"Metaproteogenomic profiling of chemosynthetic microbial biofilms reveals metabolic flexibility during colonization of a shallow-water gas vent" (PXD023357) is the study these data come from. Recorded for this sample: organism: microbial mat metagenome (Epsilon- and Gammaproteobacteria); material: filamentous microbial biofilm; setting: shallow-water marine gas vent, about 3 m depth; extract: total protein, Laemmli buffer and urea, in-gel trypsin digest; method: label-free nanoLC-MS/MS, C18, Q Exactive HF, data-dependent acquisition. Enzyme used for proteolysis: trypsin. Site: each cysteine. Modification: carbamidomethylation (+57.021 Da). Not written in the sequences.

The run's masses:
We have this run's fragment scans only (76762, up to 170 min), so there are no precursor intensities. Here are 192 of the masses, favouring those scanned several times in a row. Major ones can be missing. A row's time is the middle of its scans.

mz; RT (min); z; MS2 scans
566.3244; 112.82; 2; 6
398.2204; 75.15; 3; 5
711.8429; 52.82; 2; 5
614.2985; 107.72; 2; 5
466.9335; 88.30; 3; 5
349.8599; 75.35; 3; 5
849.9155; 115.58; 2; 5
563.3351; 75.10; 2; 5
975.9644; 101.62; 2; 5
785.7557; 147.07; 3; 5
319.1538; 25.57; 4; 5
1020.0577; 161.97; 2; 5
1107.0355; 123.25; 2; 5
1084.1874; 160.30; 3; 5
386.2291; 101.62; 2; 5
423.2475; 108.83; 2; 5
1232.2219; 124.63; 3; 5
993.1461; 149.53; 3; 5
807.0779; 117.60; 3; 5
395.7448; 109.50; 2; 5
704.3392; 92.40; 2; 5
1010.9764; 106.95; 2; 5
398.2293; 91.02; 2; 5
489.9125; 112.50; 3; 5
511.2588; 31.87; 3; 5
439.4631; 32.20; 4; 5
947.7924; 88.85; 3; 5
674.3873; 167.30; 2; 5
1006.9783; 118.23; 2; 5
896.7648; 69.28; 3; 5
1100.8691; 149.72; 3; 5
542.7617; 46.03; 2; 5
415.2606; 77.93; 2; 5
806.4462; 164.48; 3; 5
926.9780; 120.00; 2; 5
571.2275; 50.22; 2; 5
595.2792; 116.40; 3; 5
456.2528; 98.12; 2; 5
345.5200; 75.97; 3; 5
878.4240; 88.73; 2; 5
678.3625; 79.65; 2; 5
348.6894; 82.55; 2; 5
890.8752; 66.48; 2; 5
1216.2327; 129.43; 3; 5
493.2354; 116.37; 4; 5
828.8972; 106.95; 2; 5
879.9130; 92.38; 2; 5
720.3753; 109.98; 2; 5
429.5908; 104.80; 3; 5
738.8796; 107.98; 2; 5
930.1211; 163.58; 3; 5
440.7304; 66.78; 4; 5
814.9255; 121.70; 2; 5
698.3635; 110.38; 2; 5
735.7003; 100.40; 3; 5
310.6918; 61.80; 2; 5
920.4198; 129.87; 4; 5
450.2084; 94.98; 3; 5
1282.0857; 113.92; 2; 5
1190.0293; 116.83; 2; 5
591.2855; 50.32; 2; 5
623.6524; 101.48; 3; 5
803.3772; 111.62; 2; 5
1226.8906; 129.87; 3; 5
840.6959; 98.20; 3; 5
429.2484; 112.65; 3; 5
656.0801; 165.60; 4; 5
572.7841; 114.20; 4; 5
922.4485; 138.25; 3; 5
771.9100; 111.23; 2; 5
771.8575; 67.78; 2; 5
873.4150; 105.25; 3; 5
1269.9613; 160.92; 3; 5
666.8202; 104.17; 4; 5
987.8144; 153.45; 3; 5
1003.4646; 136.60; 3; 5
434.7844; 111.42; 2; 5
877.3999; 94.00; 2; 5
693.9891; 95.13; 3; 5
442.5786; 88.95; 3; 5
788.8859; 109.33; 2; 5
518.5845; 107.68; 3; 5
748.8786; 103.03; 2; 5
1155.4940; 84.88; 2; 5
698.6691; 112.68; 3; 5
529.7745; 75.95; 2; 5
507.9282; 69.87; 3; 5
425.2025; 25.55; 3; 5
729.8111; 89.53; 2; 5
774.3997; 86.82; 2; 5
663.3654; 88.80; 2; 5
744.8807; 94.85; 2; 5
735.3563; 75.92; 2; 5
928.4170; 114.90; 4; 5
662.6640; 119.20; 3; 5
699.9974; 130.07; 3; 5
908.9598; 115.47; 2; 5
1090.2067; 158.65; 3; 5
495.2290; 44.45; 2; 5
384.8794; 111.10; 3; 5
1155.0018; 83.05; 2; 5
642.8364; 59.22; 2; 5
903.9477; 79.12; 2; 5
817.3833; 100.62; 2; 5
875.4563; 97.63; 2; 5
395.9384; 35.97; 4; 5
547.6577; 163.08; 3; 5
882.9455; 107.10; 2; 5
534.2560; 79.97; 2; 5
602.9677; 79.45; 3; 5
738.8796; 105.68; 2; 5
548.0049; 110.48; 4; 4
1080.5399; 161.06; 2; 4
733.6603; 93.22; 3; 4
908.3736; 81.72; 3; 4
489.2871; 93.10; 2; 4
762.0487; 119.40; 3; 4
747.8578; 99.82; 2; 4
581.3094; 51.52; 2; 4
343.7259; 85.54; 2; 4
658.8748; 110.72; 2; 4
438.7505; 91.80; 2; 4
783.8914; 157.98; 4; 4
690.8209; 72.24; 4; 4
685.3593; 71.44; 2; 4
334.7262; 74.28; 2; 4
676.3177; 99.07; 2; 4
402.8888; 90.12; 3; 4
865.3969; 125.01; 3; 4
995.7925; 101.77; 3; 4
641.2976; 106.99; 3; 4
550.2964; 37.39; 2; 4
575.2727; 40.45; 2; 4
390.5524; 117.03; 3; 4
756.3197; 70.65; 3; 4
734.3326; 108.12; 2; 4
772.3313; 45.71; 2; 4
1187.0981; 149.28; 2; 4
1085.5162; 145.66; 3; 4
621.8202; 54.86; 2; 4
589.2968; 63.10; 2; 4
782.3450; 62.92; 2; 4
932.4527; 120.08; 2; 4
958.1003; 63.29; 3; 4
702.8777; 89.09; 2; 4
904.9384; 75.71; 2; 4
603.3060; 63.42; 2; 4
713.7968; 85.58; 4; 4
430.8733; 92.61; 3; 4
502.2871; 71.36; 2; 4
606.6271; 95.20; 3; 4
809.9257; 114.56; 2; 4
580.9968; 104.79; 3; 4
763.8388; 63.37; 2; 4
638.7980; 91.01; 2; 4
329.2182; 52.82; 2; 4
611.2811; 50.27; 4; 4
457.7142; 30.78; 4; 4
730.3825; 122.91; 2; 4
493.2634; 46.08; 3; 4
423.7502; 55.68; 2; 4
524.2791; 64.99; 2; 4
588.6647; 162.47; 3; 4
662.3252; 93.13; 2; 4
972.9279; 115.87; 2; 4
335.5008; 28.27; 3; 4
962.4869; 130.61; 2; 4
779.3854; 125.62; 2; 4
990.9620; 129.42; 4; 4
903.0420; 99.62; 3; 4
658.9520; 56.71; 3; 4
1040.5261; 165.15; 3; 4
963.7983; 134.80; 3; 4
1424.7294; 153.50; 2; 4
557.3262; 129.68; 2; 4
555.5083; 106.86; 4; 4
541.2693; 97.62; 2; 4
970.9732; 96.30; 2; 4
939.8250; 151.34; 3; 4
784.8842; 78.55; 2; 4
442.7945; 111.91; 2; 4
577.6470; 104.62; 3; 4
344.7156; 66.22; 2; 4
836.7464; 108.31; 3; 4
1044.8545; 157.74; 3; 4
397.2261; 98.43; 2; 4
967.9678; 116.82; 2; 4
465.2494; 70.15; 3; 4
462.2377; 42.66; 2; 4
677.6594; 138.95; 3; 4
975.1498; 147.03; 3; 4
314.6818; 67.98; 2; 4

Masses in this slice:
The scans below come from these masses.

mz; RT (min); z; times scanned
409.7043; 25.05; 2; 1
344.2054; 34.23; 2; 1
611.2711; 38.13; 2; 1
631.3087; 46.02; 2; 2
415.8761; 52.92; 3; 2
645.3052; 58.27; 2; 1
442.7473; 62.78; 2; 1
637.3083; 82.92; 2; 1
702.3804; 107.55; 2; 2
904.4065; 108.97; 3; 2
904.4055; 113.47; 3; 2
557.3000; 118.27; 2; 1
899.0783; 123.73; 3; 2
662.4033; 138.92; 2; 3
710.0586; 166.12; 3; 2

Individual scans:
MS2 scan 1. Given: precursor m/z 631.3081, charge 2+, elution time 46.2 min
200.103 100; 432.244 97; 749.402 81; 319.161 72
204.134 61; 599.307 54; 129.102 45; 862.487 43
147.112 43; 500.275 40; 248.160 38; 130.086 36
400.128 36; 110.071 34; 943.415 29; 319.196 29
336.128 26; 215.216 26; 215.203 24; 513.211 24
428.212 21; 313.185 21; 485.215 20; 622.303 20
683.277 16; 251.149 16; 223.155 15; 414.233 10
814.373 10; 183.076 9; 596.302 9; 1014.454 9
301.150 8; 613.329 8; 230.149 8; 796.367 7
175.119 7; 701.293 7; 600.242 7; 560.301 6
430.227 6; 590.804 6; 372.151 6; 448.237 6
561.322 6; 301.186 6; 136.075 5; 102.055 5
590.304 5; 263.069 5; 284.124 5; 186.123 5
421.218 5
Likeliest peptide: unknown

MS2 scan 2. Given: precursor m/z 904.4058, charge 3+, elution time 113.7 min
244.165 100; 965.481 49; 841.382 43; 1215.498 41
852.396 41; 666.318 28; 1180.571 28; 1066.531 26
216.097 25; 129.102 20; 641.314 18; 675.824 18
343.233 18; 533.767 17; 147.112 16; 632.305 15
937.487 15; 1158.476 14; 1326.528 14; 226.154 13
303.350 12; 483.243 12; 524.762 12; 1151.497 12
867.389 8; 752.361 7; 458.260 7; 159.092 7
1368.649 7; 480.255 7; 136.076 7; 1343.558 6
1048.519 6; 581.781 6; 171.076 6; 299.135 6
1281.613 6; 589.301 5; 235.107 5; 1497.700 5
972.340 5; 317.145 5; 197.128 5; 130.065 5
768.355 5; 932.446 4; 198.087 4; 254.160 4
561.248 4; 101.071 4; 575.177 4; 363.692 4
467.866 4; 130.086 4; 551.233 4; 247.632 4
Likeliest peptide: RPPEGEWLTNTSQGGSM[Oxidation]DYMDVPK
Confidence: 99%
Fragment assignments: 147.112 [y1], 244.165 [y2], 343.233 [y3], 458.260 [y4], 589.301 [y5], 752.361 [y6], 867.389 [y7], 551.233 [y9^2+], 1158.476 [y10], 1215.498 [y11], 1343.558 [y12], 254.160 [b2], 480.255 [b4], 666.318 [b6], 852.396 [b7], 965.481 [b8], 483.243 [b8^2+], 1066.531 [b9], 533.767 [b9^2+], 1180.571 [b10], 1281.613 [b11], 641.314 [b11^2+], 1368.649 [b12], 129.102 [y1-H2O], 130.086 [y1-NH3], 226.154 [y2-H2O], 1151.497 [y11-CH4SO], 1326.528 [y12-NH3], 1048.519 [b9-H2O], 524.762 [b9-H2O^2+], 581.781 [b10-H2O^2+], 632.305 [b11-H2O^2+], 675.824 [b12-H2O^2+], 937.487 [a8], 197.128 [internal VP], 198.087 [internal TN-H2O], 216.097 [internal TN], 299.135 [internal TNT-H2O], 317.145 [internal TNT], 101.071 [immonium Q], 136.076 [immonium Y], 159.092 [immonium W]

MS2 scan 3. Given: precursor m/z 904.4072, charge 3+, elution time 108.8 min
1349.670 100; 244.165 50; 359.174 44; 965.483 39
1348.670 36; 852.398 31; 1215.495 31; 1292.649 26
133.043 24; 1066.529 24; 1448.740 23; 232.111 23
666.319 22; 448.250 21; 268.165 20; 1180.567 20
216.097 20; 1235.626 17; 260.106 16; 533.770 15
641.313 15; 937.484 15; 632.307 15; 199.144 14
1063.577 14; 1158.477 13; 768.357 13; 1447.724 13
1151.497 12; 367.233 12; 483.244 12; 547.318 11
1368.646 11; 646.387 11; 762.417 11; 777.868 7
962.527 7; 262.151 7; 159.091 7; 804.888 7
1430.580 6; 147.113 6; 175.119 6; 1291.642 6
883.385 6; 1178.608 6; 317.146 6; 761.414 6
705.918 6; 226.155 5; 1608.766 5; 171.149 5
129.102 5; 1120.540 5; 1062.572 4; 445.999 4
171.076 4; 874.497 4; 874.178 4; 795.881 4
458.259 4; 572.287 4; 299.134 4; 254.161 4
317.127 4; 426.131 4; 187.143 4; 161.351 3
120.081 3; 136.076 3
The same precursor as scan 2, but 5 min earlier. A modification may sit on another residue here, which would move the fragments between the two sites. Shared peaks include scan 2's b10, b11^2+, b12, y1, y2, y4, y10 and y11.
Likeliest peptide: RPPEGEWLTNTSQGGSMDYM[Oxidation]DVPK
Confidence: 99%
Fragment assignments: 147.113 [y1], 244.165 [y2], 458.259 [y4], 768.357 [y6], 883.385 [y7], 1158.477 [y10], 1215.495 [y11], 1430.580 [y13], 254.161 [b2], 666.319 [b6], 852.398 [b7], 965.483 [b8], 483.244 [b8^2+], 1066.529 [b9], 533.770 [b9^2+], 1180.567 [b10], 641.313 [b11^2+], 1368.646 [b12], 129.102 [y1-H2O], 226.155 [y2-H2O], 1151.497 [y11-CH4SO], 632.307 [b11-H2O^2+], 937.484 [a8], 299.134 [internal TNT-H2O], 317.146 [internal TNT], 426.131 [internal DYM[Oxidation]], 136.076 [immonium Y], 159.091 [immonium W]
Likely also present: VVCVGGGDTSIDVVSVSR [z=2] - 175.119 [y1], 199.144 [b2], 262.151 [y2], 359.174 [b3], 448.250 [y4], 547.318 [y5], 572.287 [b6], 646.387 [y6], 761.414 [y7], 874.497 [y8], 1062.572 [y10], 1291.642 [y13], 1348.670 [y14]

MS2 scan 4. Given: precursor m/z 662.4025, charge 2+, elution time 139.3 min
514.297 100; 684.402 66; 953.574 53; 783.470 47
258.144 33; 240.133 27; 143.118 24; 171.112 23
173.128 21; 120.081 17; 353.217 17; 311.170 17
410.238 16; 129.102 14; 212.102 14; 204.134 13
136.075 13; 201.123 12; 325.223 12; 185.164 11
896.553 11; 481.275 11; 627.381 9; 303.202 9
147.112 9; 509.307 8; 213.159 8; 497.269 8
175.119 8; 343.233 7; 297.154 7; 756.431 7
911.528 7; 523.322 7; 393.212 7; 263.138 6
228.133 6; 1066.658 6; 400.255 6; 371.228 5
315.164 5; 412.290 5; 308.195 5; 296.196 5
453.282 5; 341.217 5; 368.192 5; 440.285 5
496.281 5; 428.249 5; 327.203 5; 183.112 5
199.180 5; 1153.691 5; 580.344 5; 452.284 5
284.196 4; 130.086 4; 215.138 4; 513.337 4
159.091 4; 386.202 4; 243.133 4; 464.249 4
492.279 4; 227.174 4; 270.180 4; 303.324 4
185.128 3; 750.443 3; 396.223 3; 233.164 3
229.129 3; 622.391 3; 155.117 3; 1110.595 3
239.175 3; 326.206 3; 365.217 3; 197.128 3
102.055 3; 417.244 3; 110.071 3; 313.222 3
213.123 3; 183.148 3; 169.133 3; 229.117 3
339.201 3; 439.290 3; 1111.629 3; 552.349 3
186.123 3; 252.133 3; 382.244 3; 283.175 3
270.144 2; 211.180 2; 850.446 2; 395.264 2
Likeliest peptide: GLSIGLVGLPNVGK
Confidence: 99%
Fragment assignments: 147.112 [y1], 204.134 [y2], 303.202 [y3], 417.244 [y4], 514.297 [y5], 627.381 [y6], 684.402 [y7], 783.470 [y8], 896.553 [y9], 953.574 [y10], 1066.658 [y11], 1153.691 [y12], 171.112 [b2], 258.144 [b3], 371.228 [b4], 428.249 [b5], 129.102 [y1-H2O], 130.086 [y1-NH3], 186.123 [y2-H2O], 497.269 [y5-NH3], 240.133 [b3-H2O], 353.217 [b4-H2O], 410.238 [b5-H2O], 523.322 [b6-H2O], 622.391 [b7-H2O], 143.118 [a2], 343.233 [a4], 400.255 [a5], 173.128 [internal LS-CO], 183.112 [internal LS-H2O], 185.164 [internal LV-CO], 201.123 [internal LS], 212.102 [internal PN], 213.159 [internal LV], 270.180 [internal GLV], 284.196 [internal IGL], 311.170 [internal PNV], 327.203 [internal GLVG], 368.192 [internal PNVG]

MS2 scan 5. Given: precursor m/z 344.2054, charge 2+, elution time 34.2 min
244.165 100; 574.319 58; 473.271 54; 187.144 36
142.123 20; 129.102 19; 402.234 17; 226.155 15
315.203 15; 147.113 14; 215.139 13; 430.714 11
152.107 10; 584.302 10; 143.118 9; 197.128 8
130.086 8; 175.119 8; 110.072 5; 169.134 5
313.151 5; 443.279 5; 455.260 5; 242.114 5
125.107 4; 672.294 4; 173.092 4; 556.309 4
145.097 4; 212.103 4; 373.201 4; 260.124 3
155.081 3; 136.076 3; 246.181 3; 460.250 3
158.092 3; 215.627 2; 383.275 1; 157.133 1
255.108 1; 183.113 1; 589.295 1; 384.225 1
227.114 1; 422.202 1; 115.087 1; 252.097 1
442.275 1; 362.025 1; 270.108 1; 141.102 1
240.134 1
Likeliest peptide: LTASAPK
Confidence: 99%
Fragment assignments: 147.113 [y1], 244.165 [y2], 315.203 [y3], 402.234 [y4], 473.271 [y5], 574.319 [y6], 215.139 [b2], 129.102 [y1-H2O], 130.086 [y1-NH3], 226.155 [y2-H2O], 384.225 [y4-H2O], 455.260 [y5-H2O], 556.309 [y6-H2O], 197.128 [b2-H2O], 187.144 [a2], 145.097 [internal TA-CO], 155.081 [internal TA-H2O], 173.092 [internal TA], 242.114 [internal TAS-H2O], 260.124 [internal TAS]

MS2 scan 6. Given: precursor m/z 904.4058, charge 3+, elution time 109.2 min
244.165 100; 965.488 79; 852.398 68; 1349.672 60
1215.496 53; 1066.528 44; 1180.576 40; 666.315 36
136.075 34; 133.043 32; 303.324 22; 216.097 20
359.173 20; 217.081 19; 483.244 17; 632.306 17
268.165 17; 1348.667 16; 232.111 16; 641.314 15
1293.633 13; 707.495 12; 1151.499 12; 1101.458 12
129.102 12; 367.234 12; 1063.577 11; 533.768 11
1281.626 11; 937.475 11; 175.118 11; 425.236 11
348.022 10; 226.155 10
The same precursor as scan 2, but 4 min earlier. A modification may sit on another residue here, which would move the fragments between the two sites. Recurring here: scan 2's b8^2+, b9, b9^2+, b10, b11, b11^2+, y2 and y11.
Likeliest peptide: RPPEGEWLTNTSQGGSMDYM[Oxidation]DVPK
Confidence: 55%
Lower-ranked matches: RPPEGEWLTNTSQGGSM[Oxidation]DYMDVPK 35%
Fragment assignments (top candidate): 244.165 [y2], 1101.458 [y9], 1215.496 [y11], 666.315 [b6], 852.398 [b7], 965.488 [b8], 483.244 [b8^2+], 1066.528 [b9], 533.768 [b9^2+], 1180.576 [b10], 1281.626 [b11], 641.314 [b11^2+], 129.102 [y1-H2O], 226.155 [y2-H2O], 1151.499 [y11-CH4SO], 632.306 [b11-H2O^2+], 216.097 [internal TN], 136.075 [immonium Y]

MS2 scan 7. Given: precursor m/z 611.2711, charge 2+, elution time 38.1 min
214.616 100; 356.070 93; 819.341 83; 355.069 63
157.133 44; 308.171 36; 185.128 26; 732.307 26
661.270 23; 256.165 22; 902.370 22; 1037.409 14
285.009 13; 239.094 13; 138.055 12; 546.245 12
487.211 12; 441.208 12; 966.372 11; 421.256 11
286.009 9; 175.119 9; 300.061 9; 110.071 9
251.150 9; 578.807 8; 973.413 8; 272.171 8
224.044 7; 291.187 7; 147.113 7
Likeliest peptide: ALAM[Oxidation]SADCNPR
Confidence: 99%
Fragment assignments: 175.119 [y1], 272.171 [y2], 546.245 [y4], 661.270 [y5], 732.307 [y6], 819.341 [y7], 966.372 [y8], 1037.409 [y9], 185.128 [b2], 256.165 [b3], 973.413 [y9-CH4SO], 157.133 [a2]

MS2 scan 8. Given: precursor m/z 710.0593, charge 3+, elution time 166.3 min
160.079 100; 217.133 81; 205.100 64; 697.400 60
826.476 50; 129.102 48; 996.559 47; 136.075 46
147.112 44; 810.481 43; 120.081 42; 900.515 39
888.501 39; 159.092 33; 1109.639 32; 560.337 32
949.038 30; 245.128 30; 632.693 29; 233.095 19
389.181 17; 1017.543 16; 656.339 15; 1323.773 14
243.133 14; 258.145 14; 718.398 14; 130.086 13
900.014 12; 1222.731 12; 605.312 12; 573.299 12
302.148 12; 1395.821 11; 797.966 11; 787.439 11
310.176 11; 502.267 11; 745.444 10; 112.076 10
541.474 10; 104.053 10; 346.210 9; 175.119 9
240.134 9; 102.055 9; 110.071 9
Likeliest peptide: MTPFGSLATLLWLHTLAQK
Confidence: 99%
Fragment assignments: 147.112 [y1], 346.210 [y3], 560.337 [y5], 697.400 [y6], 810.481 [y7], 996.559 [y8], 1109.639 [y9], 1222.731 [y10], 1323.773 [y11], 797.966 [y14^2+], 826.476 [y15^2+], 900.014 [y16^2+], 632.693 [y17^3+], 233.095 [b2], 129.102 [y1-H2O], 130.086 [y1-NH3], 258.145 [y2-NH3], 745.444 [y13-H2O^2+], 205.100 [a2], 302.148 [a3], 217.133 [internal PF-CO], 245.128 [internal PF], 389.181 [internal PFGS], 502.267 [internal PFGSL], 573.299 [internal PFGSLA], 104.053 [immonium M], 110.071 [immonium H], 120.081 [immonium F], 159.092 [immonium W]

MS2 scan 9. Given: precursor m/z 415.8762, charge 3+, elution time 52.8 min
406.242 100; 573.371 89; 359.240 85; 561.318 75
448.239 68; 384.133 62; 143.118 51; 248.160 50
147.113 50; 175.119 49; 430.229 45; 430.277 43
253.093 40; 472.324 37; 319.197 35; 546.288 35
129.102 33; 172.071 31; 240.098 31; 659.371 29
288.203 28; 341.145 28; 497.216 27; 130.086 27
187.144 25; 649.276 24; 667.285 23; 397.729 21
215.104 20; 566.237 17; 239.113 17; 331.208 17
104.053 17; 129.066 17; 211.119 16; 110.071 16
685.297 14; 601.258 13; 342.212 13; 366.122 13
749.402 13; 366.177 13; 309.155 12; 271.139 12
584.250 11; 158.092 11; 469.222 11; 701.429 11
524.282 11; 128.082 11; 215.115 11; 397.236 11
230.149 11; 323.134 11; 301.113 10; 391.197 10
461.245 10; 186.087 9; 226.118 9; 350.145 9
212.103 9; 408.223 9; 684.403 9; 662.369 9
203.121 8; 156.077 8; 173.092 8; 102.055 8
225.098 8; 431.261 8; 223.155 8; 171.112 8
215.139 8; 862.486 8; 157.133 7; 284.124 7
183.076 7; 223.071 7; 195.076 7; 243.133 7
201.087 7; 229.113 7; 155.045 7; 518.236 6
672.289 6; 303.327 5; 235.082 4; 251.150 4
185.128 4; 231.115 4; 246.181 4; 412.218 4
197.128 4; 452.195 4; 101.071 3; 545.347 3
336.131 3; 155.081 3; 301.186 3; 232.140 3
Likeliest peptide: unassigned

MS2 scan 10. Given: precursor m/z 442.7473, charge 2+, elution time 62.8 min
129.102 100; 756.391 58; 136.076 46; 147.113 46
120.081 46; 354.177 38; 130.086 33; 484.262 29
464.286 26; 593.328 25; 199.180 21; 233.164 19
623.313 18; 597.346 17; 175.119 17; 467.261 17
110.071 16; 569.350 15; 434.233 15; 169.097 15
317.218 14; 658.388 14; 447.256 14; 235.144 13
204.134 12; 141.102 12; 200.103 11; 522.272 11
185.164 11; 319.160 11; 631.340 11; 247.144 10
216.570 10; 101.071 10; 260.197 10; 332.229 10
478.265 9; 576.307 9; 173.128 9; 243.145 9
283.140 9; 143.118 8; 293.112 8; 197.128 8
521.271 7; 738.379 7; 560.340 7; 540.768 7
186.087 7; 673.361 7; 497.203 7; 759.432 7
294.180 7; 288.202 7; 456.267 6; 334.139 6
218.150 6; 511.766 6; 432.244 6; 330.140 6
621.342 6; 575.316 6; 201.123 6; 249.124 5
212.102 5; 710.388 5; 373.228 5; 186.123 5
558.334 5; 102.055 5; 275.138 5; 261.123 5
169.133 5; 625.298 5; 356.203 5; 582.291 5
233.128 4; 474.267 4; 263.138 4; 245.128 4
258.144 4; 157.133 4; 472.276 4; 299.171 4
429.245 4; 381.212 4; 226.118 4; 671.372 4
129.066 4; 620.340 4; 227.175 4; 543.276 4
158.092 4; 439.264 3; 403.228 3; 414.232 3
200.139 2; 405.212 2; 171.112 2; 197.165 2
Likeliest peptide: KYEFGLK
Confidence: 95%
Fragment assignments: 147.113 [y1], 260.197 [y2], 317.218 [y3], 464.286 [y4], 593.328 [y5], 756.391 [y6], 625.298 [b5], 738.379 [b6], 129.102 [y1-H2O], 130.086 [y1-NH3], 447.256 [y4-NH3], 575.316 [y5-H2O], 576.307 [y5-NH3], 275.138 [b2-NH3], 710.388 [a6], 434.233 [precursor-NH3^2+], 334.139 [internal EFG], 497.203 [internal YEFG], 102.055 [immonium E], 120.081 [immonium F], 136.076 [immonium Y]

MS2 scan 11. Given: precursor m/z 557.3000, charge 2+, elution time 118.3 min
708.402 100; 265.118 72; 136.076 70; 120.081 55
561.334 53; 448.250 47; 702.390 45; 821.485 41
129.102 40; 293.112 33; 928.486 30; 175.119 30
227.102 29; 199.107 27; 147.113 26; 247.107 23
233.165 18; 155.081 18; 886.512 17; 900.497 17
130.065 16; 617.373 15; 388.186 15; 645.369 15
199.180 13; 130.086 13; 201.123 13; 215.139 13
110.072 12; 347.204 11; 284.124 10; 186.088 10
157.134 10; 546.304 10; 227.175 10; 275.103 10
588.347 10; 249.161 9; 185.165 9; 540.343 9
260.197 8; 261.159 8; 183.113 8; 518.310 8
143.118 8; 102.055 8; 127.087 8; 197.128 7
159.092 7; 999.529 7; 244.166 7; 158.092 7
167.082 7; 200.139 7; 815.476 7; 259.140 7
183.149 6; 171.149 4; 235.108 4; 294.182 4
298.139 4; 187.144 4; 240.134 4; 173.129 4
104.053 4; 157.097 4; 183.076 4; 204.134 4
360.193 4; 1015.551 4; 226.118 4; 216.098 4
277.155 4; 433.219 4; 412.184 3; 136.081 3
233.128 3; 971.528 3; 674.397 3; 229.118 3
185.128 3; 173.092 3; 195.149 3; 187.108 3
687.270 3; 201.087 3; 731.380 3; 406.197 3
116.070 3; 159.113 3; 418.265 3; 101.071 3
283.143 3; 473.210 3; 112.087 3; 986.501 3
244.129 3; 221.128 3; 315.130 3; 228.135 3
Likeliest peptide: EYIFLTATR
Confidence: 95%
Fragment assignments: 175.119 [y1], 347.204 [y3], 448.250 [y4], 561.334 [y5], 708.402 [y6], 821.485 [y7], 293.112 [b2], 406.197 [b3], 158.092 [y1-NH3], 259.140 [y2-NH3], 275.103 [b2-H2O], 388.186 [b3-H2O], 102.055 [a1], 265.118 [a2], 155.081 [internal TA-H2O], 173.092 [internal TA], 187.144 [internal LT-CO], 197.128 [internal LT-H2O], 215.139 [internal LT], 233.165 [internal IF-CO], 249.161 [internal YI-CO], 261.159 [internal IF], 277.155 [internal YI], 112.087 [immonium R-NH3], 120.081 [immonium F], 136.076 [immonium Y]

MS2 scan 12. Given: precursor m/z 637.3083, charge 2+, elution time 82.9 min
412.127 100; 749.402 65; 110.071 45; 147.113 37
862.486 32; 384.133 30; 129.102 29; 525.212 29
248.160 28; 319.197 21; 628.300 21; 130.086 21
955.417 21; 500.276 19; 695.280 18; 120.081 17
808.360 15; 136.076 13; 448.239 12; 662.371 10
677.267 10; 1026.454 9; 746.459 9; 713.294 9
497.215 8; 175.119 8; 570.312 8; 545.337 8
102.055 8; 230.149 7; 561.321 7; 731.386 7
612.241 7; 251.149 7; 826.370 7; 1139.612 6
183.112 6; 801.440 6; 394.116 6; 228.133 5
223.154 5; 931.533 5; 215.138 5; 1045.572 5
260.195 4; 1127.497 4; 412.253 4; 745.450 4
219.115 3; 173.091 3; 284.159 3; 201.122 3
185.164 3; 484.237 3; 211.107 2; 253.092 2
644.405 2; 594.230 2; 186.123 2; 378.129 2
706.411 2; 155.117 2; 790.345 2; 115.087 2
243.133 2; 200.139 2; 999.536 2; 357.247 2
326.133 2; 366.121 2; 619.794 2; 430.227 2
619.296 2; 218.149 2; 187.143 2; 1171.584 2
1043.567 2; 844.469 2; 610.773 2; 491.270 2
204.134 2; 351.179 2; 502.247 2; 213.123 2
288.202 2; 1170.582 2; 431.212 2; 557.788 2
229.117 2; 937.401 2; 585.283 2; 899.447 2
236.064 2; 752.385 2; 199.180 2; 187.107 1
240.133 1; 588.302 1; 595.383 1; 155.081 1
Likeliest peptide: [Acetyl]-MDHVSTIEATK
Confidence: 99%
Fragment assignments: 147.113 [y1], 248.160 [y2], 319.197 [y3], 448.239 [y4], 561.321 [y5], 662.371 [y6], 749.402 [y7], 525.212 [b4], 612.241 [b5], 713.294 [b6], 826.370 [b7], 955.417 [b8], 1026.454 [b9], 1127.497 [b10], 129.102 [y1-H2O], 130.086 [y1-NH3], 230.149 [y2-H2O], 430.227 [y4-H2O], 431.212 [y4-NH3], 731.386 [y7-H2O], 594.230 [b5-H2O], 695.280 [b6-H2O], 808.360 [b7-H2O], 937.401 [b8-H2O], 497.215 [a4], 628.300 [precursor-H2O^2+], 155.081 [internal AT-H2O], 173.091 [internal AT], 187.107 [internal VS], 187.143 [internal TI-CO], 215.138 [internal TI], 243.133 [internal IE], 253.092 [internal DH], 102.055 [immonium E], 110.071 [immonium H]

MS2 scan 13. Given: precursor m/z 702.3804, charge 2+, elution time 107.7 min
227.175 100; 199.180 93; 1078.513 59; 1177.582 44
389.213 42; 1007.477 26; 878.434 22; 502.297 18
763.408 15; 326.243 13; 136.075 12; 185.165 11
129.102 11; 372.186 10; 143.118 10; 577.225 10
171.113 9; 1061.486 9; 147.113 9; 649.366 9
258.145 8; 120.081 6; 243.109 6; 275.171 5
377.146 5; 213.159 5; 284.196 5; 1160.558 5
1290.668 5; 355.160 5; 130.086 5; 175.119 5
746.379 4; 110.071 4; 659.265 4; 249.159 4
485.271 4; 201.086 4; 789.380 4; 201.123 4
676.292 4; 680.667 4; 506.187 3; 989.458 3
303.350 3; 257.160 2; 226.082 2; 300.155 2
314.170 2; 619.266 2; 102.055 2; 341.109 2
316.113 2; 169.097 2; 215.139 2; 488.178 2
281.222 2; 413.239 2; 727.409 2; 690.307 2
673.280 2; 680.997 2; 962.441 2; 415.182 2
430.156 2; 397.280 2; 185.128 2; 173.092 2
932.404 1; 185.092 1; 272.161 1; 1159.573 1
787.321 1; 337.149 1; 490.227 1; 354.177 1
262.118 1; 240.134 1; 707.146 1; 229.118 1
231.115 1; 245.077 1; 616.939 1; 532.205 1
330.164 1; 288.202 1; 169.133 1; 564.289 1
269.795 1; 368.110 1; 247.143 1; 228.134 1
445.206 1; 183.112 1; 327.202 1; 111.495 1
Likeliest peptide: ILVAEDNFINQK
Confidence: 99%
Fragment assignments: 147.113 [y1], 275.171 [y2], 389.213 [y3], 502.297 [y4], 649.366 [y5], 763.408 [y6], 878.434 [y7], 1007.477 [y8], 1078.513 [y9], 1177.582 [y10], 1290.668 [y11], 227.175 [b2], 326.243 [b3], 397.280 [b4], 129.102 [y1-H2O], 130.086 [y1-NH3], 257.160 [y2-H2O], 258.145 [y2-NH3], 372.186 [y3-NH3], 485.271 [y4-NH3], 746.379 [y6-NH3], 989.458 [y8-H2O], 1061.486 [y9-NH3], 1159.573 [y10-H2O], 1160.558 [y10-NH3], 199.180 [a2], 143.118 [internal VA-CO], 171.113 [internal VA], 173.092 [internal AE-CO], 185.165 [internal LV-CO], 201.086 [internal AE], 213.159 [internal LV], 228.134 [internal IN], 243.109 [internal NQ], 245.077 [internal ED], 262.118 [internal NF], 284.196 [internal LVA], 300.155 [internal VAE], 316.113 [internal AED], 377.146 [internal DNF], 413.239 [internal LVAE], 415.182 [internal VAED], 430.156 [internal AEDN], 490.227 [internal DNFI], 506.187 [internal EDNF], 102.055 [immonium E], 120.081 [immonium F]

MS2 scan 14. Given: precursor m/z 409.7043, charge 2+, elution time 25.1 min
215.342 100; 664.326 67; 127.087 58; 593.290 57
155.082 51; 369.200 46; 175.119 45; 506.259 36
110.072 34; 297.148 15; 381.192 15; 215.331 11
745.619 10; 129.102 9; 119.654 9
Likeliest peptide: GPASHGHR
Confidence: 99%
Fragment assignments: 175.119 [y1], 369.200 [y3], 506.259 [y4], 593.290 [y5], 297.148 [y5^2+], 664.326 [y6], 381.192 [y7^2+], 155.082 [b2], 127.087 [a2], 110.072 [immonium H]

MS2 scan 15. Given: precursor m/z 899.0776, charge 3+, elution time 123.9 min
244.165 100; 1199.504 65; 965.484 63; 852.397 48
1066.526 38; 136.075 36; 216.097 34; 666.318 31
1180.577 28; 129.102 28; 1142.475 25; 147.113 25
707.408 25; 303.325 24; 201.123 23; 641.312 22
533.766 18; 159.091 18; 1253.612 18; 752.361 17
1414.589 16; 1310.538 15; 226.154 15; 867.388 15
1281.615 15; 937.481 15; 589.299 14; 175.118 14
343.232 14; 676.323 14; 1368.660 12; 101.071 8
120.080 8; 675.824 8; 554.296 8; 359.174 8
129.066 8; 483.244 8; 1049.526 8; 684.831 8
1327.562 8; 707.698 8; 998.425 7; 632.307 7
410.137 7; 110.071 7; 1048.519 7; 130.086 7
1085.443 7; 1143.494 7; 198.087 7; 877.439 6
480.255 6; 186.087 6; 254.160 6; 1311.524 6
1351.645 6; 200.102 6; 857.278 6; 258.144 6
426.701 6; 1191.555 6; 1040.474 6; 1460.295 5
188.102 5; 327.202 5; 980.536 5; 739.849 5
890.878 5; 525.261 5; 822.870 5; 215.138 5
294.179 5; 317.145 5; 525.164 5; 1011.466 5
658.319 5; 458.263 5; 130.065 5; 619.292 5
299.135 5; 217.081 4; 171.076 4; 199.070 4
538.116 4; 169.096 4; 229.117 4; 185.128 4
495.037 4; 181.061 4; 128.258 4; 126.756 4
Against scan 2, this peptide measures about 15.98 Da lighter. The peaks in common include that scan's b12, y1, y2, y3, y4, y5, y6 and y7. Shifted by that mass: that scan's y10 to 1142.475, y11 to 1199.504, y12 to 1327.562.
Likeliest peptide: RPPEGEWLTNTSQGGSMDYMDVPK
Confidence: 99%
Fragment assignments: 147.113 [y1], 244.165 [y2], 343.232 [y3], 458.263 [y4], 589.299 [y5], 752.361 [y6], 867.388 [y7], 998.425 [y8], 1142.475 [y10], 1199.504 [y11], 1327.562 [y12], 1414.589 [y13], 254.160 [b2], 480.255 [b4], 666.318 [b6], 852.397 [b7], 426.701 [b7^2+], 965.484 [b8], 483.244 [b8^2+], 1066.526 [b9], 533.766 [b9^2+], 1180.577 [b10], 1281.615 [b11], 641.312 [b11^2+], 1368.660 [b12], 684.831 [b12^2+], 129.102 [y1-H2O], 130.086 [y1-NH3], 226.154 [y2-H2O], 1310.538 [y12-NH3], 1048.519 [b9-H2O], 525.261 [b9-NH3^2+], 632.307 [b11-H2O^2+], 675.824 [b12-H2O^2+], 676.323 [b12-NH3^2+], 739.849 [b13-H2O^2+], 937.481 [a8], 186.087 [internal QG], 188.102 [internal TN-CO], 198.087 [internal TN-H2O], 215.138 [internal LT], 216.097 [internal TN], 299.135 [internal TNT-H2O], 317.145 [internal TNT], 410.137 [internal MDY], 525.164 [internal DYMD], 101.071 [immonium Q], 136.075 [immonium Y], 159.091 [immonium W], 1049.526 [b9-H2O iso1]

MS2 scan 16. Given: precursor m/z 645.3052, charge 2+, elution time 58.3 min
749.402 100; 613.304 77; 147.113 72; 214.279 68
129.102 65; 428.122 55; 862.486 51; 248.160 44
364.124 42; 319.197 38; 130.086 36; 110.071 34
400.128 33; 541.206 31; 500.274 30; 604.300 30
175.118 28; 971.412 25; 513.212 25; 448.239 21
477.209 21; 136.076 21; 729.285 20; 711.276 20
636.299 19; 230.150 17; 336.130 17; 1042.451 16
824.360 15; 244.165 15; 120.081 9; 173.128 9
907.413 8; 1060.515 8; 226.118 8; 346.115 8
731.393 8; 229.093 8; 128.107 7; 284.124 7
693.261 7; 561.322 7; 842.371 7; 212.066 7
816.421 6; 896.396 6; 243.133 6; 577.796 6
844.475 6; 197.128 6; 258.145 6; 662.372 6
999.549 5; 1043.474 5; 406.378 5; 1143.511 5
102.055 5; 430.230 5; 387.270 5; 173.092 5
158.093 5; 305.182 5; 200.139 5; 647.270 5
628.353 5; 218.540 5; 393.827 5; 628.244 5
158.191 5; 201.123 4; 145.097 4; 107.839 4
Relative to scan 12, the neutral mass is about 15.99 Da heavier. The peaks in common include scan 12's y1, y2, y3, y4, y5, y6 and y7. Moved by the same mass: that scan's b4 to 541.206, b5 to 628.244, b6 to 729.285, b7 to 842.371, b8 to 971.412.
Likeliest peptide: [Acetyl]-M[Oxidation]DHVSTIEATK
Confidence: 98%
Fragment assignments: 147.113 [y1], 248.160 [y2], 319.197 [y3], 448.239 [y4], 561.322 [y5], 662.372 [y6], 749.402 [y7], 541.206 [b4], 628.244 [b5], 729.285 [b6], 842.371 [b7], 971.412 [b8], 1042.451 [b9], 129.102 [y1-H2O], 130.086 [y1-NH3], 230.150 [y2-H2O], 430.230 [y4-H2O], 731.393 [y7-H2O], 711.276 [b6-H2O], 824.360 [b7-H2O], 907.413 [b8-CH4SO], 477.209 [b8-H2O^2+], 513.212 [a4], 613.304 [precursor-CH4SO^2+], 636.299 [precursor-H2O^2+], 145.097 [internal AT-CO], 173.092 [internal AT], 243.133 [internal IE], 102.055 [immonium E], 110.071 [immonium H]

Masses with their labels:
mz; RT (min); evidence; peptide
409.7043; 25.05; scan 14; GPASHGHR
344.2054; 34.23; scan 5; LTASAPK
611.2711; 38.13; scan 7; ALAM[Oxidation]SADCNPR
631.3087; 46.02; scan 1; unassigned
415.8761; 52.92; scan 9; unassigned
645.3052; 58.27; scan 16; [Acetyl]-M[Oxidation]DHVSTIEATK
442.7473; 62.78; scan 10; KYEFGLK
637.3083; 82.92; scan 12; [Acetyl]-MDHVSTIEATK
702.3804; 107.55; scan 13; ILVAEDNFINQK
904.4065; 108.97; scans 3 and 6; RPPEGEWLTNTSQGGSMDYM[Oxidation]DVPK
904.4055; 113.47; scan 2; RPPEGEWLTNTSQGGSM[Oxidation]DYMDVPK
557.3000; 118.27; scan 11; EYIFLTATR
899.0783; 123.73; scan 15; RPPEGEWLTNTSQGGSMDYMDVPK
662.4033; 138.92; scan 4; GLSIGLVGLPNVGK
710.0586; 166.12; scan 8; MTPFGSLATLLWLHTLAQK